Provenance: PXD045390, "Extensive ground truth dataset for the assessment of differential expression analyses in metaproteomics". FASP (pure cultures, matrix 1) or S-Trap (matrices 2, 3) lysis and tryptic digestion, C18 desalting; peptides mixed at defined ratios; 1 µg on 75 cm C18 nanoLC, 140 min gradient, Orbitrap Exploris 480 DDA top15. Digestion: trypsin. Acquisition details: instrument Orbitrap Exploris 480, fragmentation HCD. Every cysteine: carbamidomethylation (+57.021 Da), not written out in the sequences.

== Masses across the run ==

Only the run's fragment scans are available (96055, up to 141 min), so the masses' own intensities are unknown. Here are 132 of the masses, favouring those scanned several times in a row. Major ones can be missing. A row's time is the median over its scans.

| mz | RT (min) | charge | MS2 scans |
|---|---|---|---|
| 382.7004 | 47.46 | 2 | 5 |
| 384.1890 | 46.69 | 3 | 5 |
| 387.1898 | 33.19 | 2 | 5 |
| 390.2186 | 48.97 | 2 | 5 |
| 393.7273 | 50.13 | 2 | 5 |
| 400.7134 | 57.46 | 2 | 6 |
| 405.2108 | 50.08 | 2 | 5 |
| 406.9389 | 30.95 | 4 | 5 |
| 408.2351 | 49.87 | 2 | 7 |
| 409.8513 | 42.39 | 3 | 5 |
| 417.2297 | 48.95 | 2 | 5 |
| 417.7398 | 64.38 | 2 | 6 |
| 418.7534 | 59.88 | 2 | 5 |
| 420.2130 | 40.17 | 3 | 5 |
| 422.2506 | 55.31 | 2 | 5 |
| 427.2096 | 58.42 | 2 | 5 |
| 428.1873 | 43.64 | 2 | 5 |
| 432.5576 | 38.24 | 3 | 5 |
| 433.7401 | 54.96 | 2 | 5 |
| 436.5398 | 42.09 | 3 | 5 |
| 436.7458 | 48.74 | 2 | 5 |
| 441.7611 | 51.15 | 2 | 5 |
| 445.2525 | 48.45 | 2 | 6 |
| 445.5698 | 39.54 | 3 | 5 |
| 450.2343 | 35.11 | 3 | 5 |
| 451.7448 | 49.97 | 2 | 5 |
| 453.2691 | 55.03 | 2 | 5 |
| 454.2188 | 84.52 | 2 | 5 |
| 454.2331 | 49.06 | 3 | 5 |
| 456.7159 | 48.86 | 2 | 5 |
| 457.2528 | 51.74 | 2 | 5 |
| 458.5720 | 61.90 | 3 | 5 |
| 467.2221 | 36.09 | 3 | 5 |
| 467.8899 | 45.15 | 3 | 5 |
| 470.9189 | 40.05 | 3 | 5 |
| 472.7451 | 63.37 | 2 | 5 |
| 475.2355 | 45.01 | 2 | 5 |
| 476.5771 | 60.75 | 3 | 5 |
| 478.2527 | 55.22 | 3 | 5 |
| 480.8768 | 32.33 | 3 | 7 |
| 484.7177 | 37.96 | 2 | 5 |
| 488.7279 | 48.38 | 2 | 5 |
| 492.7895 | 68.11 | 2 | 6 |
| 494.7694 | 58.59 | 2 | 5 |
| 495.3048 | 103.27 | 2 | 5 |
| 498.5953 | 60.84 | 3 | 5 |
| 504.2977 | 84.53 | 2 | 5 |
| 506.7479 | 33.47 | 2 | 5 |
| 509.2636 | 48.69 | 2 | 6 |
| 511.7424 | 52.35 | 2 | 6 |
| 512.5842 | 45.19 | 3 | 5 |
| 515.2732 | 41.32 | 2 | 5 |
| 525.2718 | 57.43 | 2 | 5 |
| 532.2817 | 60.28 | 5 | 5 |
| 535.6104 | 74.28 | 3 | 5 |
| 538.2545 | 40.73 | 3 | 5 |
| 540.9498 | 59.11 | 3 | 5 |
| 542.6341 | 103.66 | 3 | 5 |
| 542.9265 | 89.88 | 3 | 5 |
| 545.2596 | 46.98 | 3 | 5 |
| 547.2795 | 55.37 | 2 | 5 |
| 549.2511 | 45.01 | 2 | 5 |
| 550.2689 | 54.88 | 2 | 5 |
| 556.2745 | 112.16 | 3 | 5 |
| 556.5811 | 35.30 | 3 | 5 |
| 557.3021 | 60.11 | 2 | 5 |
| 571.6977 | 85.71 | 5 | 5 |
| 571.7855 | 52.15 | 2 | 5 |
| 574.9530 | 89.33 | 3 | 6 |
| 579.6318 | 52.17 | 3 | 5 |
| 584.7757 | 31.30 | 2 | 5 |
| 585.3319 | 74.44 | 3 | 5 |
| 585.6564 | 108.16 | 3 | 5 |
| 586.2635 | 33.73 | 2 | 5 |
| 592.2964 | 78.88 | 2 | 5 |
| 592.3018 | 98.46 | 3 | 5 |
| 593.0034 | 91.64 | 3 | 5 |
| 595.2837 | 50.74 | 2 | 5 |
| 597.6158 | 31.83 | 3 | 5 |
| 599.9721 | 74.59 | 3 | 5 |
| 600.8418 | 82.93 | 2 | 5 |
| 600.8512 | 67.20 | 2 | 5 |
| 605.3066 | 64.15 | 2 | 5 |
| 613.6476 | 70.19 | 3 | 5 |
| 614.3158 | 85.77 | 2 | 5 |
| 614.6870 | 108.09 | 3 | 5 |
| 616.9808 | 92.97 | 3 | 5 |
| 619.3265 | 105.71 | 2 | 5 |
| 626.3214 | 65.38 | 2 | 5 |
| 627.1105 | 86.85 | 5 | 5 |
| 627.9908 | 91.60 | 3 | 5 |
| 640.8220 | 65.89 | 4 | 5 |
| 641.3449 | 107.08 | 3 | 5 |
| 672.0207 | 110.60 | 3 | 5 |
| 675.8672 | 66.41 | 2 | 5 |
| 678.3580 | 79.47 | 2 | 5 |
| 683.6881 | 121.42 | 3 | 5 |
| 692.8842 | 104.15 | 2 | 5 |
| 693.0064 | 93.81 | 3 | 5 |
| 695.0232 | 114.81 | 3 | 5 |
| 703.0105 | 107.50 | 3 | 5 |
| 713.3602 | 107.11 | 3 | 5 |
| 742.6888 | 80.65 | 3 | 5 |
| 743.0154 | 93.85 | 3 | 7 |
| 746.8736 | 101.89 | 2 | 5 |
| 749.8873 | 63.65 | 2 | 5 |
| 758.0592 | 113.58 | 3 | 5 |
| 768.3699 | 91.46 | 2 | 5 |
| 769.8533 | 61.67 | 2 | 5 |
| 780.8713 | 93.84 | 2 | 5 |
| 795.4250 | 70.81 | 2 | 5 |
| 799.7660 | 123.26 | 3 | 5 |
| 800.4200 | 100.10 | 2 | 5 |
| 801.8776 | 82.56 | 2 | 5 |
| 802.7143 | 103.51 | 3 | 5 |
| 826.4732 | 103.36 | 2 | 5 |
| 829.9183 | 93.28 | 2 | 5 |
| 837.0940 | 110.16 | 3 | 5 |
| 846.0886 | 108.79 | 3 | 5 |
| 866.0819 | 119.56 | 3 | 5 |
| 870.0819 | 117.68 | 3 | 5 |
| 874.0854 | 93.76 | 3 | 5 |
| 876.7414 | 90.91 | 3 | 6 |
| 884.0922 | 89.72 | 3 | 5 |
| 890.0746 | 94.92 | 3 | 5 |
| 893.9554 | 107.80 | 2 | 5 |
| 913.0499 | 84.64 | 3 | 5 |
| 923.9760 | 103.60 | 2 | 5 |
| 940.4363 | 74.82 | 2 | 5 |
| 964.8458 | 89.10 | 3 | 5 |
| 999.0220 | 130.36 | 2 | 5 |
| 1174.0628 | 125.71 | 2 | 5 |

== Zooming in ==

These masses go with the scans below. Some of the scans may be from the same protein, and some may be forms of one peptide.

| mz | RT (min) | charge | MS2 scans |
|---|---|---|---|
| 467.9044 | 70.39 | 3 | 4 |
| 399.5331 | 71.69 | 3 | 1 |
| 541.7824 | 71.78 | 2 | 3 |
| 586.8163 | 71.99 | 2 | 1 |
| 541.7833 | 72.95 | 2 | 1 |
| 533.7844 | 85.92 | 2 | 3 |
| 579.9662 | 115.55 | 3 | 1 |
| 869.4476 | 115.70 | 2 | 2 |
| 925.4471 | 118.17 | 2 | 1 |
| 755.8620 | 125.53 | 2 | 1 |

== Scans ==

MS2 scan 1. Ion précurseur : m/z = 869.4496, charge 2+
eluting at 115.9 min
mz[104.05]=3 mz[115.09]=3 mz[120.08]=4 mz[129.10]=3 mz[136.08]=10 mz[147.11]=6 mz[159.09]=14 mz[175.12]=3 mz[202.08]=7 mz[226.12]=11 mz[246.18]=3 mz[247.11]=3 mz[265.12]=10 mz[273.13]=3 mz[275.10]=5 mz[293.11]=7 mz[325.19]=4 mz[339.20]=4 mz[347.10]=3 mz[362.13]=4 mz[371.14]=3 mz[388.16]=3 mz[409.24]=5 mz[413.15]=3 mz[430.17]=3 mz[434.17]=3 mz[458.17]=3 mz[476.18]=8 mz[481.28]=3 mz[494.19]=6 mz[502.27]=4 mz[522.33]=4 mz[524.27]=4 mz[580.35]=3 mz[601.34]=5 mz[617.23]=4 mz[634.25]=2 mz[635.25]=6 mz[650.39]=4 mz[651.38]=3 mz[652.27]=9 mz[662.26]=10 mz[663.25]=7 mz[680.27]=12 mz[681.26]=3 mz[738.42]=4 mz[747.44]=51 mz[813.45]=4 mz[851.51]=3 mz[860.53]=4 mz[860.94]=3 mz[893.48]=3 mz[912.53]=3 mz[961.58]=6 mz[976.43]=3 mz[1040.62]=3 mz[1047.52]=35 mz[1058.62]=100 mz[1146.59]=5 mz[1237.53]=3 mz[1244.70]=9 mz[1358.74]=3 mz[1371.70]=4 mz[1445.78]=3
Sequences that fit: {"EYSNWPTIPQLYVK": "99%"}
Annotated peaks: y1-H2O (129.10), Imm-Y (136.08), y1 (147.11), Imm-W (159.09), int(SN) (202.08), int(PQ) (226.12), y2 (246.18), a2 (265.12), b2-H2O (275.10), b2 (293.11), int(IPQ) (339.20), b3-H2O (362.13), int(SNW) (388.16), y3 (409.24), b4-H2O (476.18), b4 (494.19), int(PQLY) (502.27), y4 (522.33), int(PQLYV) (601.34), y5 (650.39), a5 (652.27), b5-H2O (662.26), b5-NH3 (663.25), b5 (680.27), y6 (747.44), precursor-NH3++ (860.94), y8 (961.58), y9-H2O (1040.62), y9 (1058.62), y10 (1244.70), y11 (1358.74), y12 (1445.78)
Probably mixed in: MNQEVM[Oxidation]NLFNPQVPAQNFDSIR (3+, m/z 870.08): y1 (175.12), y9 (1047.52), y10 (1146.59), b10 (1237.53), y12 (1371.70)

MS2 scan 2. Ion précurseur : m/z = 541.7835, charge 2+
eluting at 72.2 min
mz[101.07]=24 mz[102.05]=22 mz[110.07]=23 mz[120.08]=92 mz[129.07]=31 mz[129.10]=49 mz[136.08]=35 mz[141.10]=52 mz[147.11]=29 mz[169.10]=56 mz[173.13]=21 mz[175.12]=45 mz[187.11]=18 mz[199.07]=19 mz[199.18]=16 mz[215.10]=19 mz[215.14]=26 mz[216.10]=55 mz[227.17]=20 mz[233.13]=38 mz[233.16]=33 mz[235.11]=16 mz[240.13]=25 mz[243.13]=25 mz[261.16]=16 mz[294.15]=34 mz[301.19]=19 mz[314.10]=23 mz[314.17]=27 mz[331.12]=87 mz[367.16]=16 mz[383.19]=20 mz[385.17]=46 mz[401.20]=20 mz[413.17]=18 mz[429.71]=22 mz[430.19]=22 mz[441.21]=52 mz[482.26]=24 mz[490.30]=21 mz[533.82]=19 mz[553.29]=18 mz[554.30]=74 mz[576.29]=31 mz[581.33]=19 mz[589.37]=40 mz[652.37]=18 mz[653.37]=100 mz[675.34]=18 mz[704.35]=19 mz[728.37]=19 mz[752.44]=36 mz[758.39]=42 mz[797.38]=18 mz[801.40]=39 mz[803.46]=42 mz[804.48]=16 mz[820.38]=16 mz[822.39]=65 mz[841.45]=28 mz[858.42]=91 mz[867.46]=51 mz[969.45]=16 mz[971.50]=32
Sequences that fit: {"TNDVVLFM[Oxidation]K": "99%"}
Annotated peaks: Imm-F (120.08), y1-H2O (129.10), y1 (147.11), b2-NH3 (199.07), b2 (216.10), y2 (294.15), b3-NH3 (314.10), int(DVV) (314.17), b3 (331.12), b4-NH3 (413.17), b4 (430.19), y3 (441.21), y8-H2O++ (482.26), y4-CH4SO (490.30), y4 (554.30), y5-CH4SO (589.37), y5 (653.37), y6 (752.44), y7-CH4SO (803.46), y7 (867.46)

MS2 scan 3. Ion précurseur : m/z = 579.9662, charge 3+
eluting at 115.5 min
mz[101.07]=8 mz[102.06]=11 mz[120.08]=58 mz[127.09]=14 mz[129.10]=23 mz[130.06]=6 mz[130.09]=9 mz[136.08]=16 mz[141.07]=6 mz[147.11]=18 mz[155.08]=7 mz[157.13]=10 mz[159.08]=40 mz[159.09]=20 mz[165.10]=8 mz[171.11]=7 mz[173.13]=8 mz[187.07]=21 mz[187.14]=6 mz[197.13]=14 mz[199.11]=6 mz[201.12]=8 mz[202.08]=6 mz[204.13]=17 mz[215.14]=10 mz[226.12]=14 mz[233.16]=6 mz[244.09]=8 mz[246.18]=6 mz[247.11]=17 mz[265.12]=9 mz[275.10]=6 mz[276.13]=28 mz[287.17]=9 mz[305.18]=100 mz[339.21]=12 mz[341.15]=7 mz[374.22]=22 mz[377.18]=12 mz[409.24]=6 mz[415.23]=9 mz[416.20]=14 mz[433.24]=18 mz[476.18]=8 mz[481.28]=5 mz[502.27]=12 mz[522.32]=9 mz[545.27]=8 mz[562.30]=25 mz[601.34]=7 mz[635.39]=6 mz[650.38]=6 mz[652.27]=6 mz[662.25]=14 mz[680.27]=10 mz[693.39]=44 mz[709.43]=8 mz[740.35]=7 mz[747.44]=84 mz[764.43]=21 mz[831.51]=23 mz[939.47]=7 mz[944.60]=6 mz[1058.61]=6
Same neutral mass as scan 1, at another charge and at about the same time. The peaks in common include scan 1's b5, y1, y2, y3, y4, y5, y6 and y9.
Sequences that fit: {"EYSNWPTIPQLYVK": "99%"}
Annotated peaks: Imm-Q (101.07), a1 (102.06), y1-H2O (129.10), y1-NH3 (130.09), Imm-Y (136.08), y1 (147.11), Imm-W (159.09), y2 (246.18), a2 (265.12), b2-H2O (275.10), y6++ (374.22), y3 (409.24), b4-H2O (476.18), int(PQLY) (502.27), y4 (522.32), int(PQLYV) (601.34), y5 (650.38), a5 (652.27), b5-H2O (662.25), b5 (680.27), y6 (747.44), y9 (1058.61)

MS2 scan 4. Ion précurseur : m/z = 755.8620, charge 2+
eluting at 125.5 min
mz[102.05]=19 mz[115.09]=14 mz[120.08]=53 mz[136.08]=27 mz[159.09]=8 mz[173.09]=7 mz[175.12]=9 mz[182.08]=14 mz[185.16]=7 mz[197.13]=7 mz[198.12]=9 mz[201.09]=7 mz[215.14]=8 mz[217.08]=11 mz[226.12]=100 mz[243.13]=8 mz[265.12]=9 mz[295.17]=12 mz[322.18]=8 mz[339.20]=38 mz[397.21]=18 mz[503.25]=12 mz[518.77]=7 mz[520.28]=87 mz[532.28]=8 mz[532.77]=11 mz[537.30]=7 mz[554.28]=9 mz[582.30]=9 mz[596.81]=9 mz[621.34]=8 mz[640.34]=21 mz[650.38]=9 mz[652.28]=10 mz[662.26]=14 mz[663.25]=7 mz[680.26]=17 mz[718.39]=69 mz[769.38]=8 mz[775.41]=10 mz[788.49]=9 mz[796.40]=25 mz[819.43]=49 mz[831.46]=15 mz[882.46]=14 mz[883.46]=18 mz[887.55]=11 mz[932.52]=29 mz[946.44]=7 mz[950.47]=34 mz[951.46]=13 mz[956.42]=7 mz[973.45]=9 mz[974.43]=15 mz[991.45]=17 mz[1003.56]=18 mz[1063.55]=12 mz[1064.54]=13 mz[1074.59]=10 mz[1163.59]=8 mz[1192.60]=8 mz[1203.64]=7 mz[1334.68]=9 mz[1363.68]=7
Against scan 1, the neutral mass is about 227.18 Da lighter. Shared peaks include that scan's b5. Shifted by that mass: that scan's y6 to 520.28 (y4 here), y9 to 831.46 (y7 here).
Sequences that fit: {"EYSNWPTIPQLY": "75%"}
Annotated peaks: a1 (102.05), Imm-Y (136.08), Imm-W (159.09), y1 (182.08), a2 (265.12), y2 (295.17), int(IPQ) (339.20), y4-NH3 (503.25), y4 (520.28), int(PTIPQ) (537.30), int(PTIPQL) (650.38), b5-H2O (662.26), b5-NH3 (663.25), b5 (680.26), y7 (831.46), b8-H2O (973.45), b8-NH3 (974.43), b8 (991.45), y11-H2O (1363.68)

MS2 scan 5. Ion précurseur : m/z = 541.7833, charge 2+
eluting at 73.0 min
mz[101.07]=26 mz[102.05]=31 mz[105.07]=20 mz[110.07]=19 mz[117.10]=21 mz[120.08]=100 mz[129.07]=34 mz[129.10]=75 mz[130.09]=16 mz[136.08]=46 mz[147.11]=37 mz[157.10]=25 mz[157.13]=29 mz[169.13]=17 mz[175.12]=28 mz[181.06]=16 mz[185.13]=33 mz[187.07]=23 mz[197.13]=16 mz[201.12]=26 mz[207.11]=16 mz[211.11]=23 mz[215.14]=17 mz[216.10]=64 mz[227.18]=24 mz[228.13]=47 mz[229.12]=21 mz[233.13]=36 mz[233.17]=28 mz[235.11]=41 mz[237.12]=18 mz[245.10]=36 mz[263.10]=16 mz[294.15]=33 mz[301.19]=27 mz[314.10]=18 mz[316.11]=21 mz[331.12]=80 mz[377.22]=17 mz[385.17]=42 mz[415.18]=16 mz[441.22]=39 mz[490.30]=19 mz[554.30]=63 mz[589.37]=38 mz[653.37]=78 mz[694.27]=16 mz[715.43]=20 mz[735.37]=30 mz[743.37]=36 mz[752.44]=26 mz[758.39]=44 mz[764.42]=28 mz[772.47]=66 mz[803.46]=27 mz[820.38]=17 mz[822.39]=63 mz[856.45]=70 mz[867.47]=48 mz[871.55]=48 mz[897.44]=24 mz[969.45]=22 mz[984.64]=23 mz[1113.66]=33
Same precursor as scan 2. The peaks in common include scan 2's b3, y1, y2, y3, y4, y5, y6 and y7.
Sequences that fit: {"TNDVVLFM[Oxidation]K": "99%"}
Annotated peaks: Imm-F (120.08), y1-H2O (129.10), y1-NH3 (130.09), y1 (147.11), b2 (216.10), y2 (294.15), b3-NH3 (314.10), b3 (331.12), y3-CH4SO (377.22), y3 (441.22), y4-CH4SO (490.30), y4 (554.30), y5-CH4SO (589.37), y5 (653.37), y6 (752.44), y7-CH4SO (803.46), y7 (867.47)

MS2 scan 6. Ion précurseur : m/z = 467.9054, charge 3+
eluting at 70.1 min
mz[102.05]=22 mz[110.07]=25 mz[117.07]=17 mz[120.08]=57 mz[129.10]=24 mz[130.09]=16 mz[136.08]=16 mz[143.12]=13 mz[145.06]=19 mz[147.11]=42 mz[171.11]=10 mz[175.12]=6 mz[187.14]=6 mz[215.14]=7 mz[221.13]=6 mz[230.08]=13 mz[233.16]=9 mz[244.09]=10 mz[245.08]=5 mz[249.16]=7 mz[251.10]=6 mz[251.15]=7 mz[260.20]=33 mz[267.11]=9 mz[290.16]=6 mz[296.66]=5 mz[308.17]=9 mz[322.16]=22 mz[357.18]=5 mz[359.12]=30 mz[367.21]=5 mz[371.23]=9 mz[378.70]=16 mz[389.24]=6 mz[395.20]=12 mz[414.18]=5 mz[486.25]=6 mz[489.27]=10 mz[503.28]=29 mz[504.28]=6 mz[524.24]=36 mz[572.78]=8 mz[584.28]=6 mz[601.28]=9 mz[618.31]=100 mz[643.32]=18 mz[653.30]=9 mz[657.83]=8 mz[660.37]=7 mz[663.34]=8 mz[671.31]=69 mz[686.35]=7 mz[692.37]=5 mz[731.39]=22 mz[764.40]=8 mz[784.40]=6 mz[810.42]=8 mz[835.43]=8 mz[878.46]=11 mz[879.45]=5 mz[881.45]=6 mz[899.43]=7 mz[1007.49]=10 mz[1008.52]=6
Sequences that fit: {"SGIHEFIDNEIK": "99%"}
Annotated peaks: Imm-E (102.05), Imm-H (110.07), a2 (117.07), Imm-F (120.08), y1-H2O (129.10), y1-NH3 (130.09), int(GI-CO) (143.12), b2 (145.06), y1 (147.11), int(GI) (171.11), int(DN) (230.08), int(NE) (244.09), int(IH) (251.15), y2 (260.20), int(HE) (267.11), int(GIH) (308.17), int(NEI) (357.18), int(DNE) (359.12), a4 (367.21), y3-H2O (371.23), y3 (389.24), b4 (395.20), int(HEF) (414.18), y4-NH3 (486.25), y4 (503.28), b5 (524.24), y9++ (572.78), y5-NH3 (601.28), y5 (618.31), a6 (643.32), b6-H2O (653.30), y11++ (657.83), b6 (671.31), y6 (731.39), b7 (784.40), y7 (878.46), b8 (899.43), y8 (1007.49)

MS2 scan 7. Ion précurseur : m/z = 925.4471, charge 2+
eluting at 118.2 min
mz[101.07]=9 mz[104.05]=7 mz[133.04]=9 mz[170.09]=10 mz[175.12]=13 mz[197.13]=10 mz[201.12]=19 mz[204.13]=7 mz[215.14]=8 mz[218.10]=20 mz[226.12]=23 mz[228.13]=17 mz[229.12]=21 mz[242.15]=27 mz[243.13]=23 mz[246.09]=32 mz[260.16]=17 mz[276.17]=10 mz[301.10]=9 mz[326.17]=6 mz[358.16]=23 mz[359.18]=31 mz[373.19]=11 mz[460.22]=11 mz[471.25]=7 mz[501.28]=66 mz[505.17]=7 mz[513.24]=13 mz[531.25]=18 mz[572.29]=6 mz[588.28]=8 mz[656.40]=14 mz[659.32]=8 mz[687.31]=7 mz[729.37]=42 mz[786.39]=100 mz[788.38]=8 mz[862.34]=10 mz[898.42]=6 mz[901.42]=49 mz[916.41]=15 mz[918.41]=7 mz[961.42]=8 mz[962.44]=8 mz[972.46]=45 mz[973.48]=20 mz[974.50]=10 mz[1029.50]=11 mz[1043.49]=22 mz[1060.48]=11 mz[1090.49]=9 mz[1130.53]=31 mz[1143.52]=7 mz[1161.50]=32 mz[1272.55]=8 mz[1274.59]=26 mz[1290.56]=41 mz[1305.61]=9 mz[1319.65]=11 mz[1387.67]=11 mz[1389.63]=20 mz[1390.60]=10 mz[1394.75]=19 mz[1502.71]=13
Sequences that fit: {"GTPQFPQCGFSGQVVQI": "60%"}
Annotated peaks: Imm-Q (101.07), Imm-C(cam) (133.04), a3 (228.13), y2-H2O (242.15), y2-NH3 (243.13), y2 (260.16), b5-H2O (513.24), b5 (531.25), b8 (916.41), y12 (1319.65)

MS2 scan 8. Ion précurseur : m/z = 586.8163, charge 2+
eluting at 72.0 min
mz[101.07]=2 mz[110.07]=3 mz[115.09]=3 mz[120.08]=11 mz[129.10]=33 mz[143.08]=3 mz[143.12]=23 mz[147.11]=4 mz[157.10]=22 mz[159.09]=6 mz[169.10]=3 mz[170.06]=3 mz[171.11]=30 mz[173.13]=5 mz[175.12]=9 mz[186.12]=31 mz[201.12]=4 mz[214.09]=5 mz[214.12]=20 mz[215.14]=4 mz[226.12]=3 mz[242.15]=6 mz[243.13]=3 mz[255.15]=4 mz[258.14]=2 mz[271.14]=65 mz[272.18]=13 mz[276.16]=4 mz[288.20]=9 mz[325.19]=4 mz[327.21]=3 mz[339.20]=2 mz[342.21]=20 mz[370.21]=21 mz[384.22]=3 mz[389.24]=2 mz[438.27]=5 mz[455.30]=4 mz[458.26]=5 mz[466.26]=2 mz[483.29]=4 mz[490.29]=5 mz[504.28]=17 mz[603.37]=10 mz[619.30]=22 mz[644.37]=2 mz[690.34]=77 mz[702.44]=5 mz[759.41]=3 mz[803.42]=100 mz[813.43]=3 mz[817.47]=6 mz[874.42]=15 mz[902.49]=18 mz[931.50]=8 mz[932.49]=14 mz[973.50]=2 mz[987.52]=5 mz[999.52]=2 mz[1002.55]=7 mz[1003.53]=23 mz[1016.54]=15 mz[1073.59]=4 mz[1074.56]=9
Sequences that fit: {"GVNVLADSEIR": "99%"}
Annotated peaks: a2 (129.10), b2 (157.10), y1 (175.12), int(VN-CO) (186.12), int(VN) (214.12), int(EI-CO) (215.14), int(EI) (243.13), b3 (271.14), y2 (288.20), a4 (342.21), b4 (370.21), a5 (455.30), b5-NH3 (466.26), b5 (483.29), y4 (504.28), y5 (619.30), y6 (690.34), y7 (803.42), y8 (902.49), y9 (1016.54)
Probably mixed in: VAANDVLTIEK (2+, m/z 586.83): y1 (147.11), b2 (171.11), b3 (242.15), y2 (276.16), y3 (389.24), y4 (490.29), y5 (603.37), y7 (817.47), y9 (1002.55)

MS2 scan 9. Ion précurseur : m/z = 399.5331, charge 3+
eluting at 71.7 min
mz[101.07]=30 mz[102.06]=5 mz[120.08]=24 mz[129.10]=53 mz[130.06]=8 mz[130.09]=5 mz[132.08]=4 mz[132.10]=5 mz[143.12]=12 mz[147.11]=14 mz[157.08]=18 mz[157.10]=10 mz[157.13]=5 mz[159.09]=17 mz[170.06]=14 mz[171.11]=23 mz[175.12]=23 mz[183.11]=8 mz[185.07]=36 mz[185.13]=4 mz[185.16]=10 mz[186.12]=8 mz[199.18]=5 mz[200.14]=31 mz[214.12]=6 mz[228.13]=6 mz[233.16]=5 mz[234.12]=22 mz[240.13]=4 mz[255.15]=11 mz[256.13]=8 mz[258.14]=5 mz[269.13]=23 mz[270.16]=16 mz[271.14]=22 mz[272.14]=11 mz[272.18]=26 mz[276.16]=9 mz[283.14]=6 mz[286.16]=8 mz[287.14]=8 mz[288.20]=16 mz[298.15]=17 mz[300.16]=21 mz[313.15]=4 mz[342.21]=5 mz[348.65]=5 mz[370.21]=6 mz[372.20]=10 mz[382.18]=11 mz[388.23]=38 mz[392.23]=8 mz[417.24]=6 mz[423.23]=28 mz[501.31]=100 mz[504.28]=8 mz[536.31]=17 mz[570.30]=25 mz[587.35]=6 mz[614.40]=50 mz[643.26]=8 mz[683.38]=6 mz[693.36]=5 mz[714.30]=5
Compared with scan 8, the neutral mass is about 23.96 Da heavier. Shared peaks include that scan's b2, b3, b4, y1, y2 and y4. Moved by the same mass: scan 8's y5 to 643.26, y6 to 714.30.
Sequences that fit: {"GVNVLADSEIR plus an aluminium ion in place of three protons (+23.958 Da), site not determined": "75%"}
Annotated peaks: Imm-E (102.06), a2 (129.10), b2 (157.10), y1 (175.12), b3 (271.14), y2 (288.20), a4 (342.21), y6-H2O++ (348.65), b4 (370.21), y3 (417.24), y4 (504.28), y5 (643.26), y6 (714.30)

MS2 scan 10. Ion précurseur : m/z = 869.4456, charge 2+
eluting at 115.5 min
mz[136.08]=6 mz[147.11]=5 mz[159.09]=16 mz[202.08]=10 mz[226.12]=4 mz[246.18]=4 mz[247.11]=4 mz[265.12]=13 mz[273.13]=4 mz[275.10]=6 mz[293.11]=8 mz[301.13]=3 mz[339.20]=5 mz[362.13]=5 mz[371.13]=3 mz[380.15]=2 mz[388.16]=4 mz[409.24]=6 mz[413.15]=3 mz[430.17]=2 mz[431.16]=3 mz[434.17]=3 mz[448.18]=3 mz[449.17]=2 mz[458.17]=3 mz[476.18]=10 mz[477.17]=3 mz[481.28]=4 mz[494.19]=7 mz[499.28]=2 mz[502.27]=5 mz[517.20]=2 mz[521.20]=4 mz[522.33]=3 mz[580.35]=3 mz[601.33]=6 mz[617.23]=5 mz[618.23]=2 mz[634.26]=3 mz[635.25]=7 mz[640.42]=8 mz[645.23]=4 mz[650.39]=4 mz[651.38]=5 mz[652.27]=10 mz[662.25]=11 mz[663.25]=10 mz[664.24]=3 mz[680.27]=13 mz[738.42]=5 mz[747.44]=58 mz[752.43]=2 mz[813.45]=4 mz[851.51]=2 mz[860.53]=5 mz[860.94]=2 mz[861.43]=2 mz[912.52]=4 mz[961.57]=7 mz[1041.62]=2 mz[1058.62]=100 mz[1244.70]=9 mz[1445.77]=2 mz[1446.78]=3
Same neutral mass as scan 3, at another charge and at about the same time. Recurring here: that scan's b5, y1, y2, y3, y4, y5, y6 and y9.
Sequences that fit: {"EYSNWPTIPQLYVK": "99%"}
Annotated peaks: Imm-Y (136.08), y1 (147.11), Imm-W (159.09), int(SN) (202.08), int(PQ) (226.12), y2 (246.18), a2 (265.12), int(NW-CO) (273.13), b2-H2O (275.10), b2 (293.11), int(NW) (301.13), int(IPQ) (339.20), b3-H2O (362.13), b3 (380.15), int(SNW) (388.16), y3 (409.24), b4-H2O (476.18), b4 (494.19), int(PQLY) (502.27), y4 (522.33), int(PQLYV) (601.33), y5 (650.39), a5 (652.27), b5-H2O (662.25), b5-NH3 (663.25), b5 (680.27), y6 (747.44), y7 (860.53), precursor-NH3++ (860.94), y8 (961.57), y9 (1058.62), y10 (1244.70), y12 (1445.77), y12 M+1 (1446.78)

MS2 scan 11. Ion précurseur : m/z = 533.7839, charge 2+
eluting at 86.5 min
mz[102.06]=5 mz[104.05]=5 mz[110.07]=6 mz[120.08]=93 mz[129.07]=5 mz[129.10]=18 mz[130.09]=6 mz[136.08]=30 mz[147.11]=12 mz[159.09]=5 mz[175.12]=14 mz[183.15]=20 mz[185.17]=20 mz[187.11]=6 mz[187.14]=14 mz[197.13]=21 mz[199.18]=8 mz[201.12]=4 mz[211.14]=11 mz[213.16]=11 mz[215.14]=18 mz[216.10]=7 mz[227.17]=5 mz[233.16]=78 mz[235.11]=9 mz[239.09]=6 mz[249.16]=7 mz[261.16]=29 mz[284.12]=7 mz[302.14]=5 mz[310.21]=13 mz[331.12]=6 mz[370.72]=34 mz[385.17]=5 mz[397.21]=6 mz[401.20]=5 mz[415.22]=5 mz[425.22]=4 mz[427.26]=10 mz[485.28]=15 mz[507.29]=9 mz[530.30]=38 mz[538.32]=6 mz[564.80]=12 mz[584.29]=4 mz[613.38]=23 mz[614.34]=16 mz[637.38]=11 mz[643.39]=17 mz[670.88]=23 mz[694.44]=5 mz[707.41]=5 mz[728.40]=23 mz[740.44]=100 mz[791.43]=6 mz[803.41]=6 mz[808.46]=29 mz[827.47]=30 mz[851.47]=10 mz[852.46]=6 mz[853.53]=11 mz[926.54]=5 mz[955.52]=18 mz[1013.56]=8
Relative to scan 5, this peptide measures about 16.00 Da lighter. Recurring here: that scan's b2, b3 and y1. Shifted by that mass: that scan's y3 to 425.22, y5 to 637.38, y7 to 851.47.
Sequences that fit: {"TNDVVLFMK": "99%"}
Annotated peaks: Imm-M (104.05), Imm-F (120.08), y1-H2O (129.10), y1-NH3 (130.09), y1 (147.11), b2 (216.10), b3 (331.12), y3 (425.22), y5 (637.38), y7 (851.47)
Probably mixed in: FIIVDSVVDKPNVR (3+, m/z 534.31): y1 (175.12), b2 (261.16), y4 (485.28), y5 (613.38), y6 (728.40), y7 (827.47), y8 (926.54)

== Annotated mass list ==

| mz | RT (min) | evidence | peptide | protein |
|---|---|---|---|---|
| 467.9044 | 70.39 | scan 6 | SGIHEFIDNEIK | Glutaredoxin (Q1MG20) |
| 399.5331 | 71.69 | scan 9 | GVNVLADSEIR with an aluminium ion in place of three protons (+23.958 Da); the site is not settled (uncertain) | Glutaredoxin (Q1MG20), if the peptide is right |
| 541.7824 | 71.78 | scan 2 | TNDVVLFM[Oxidation]K | Glutaredoxin (Q1MG20) |
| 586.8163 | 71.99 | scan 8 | GVNVLADSEIR | Glutaredoxin (Q1MG20) |
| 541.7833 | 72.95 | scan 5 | TNDVVLFM[Oxidation]K | Glutaredoxin (Q1MG20) |
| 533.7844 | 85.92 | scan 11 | TNDVVLFMK | Glutaredoxin (Q1MG20) |
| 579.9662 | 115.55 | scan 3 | EYSNWPTIPQLYVK | Glutaredoxin (Q1MG20) |
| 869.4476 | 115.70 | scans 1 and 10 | EYSNWPTIPQLYVK | Glutaredoxin (Q1MG20) |
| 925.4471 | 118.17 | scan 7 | GTPQFPQCGFSGQVVQI (uncertain) | Glutaredoxin (Q1MG20), if the peptide is right |
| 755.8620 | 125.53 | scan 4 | EYSNWPTIPQLY (uncertain) | Glutaredoxin (Q1MG20), if the peptide is right |

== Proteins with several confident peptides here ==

- Scans 1, 2, 3, 5, 6, 8, 10 and 11: 4 peptides of Glutaredoxin (RL2615, Q1MG20, Rhizobium johnstonii). These scans cover residues 2-22, 49-59 and 64-77 of its 111 residues. Scans 4, 7 and 9 may belong here too.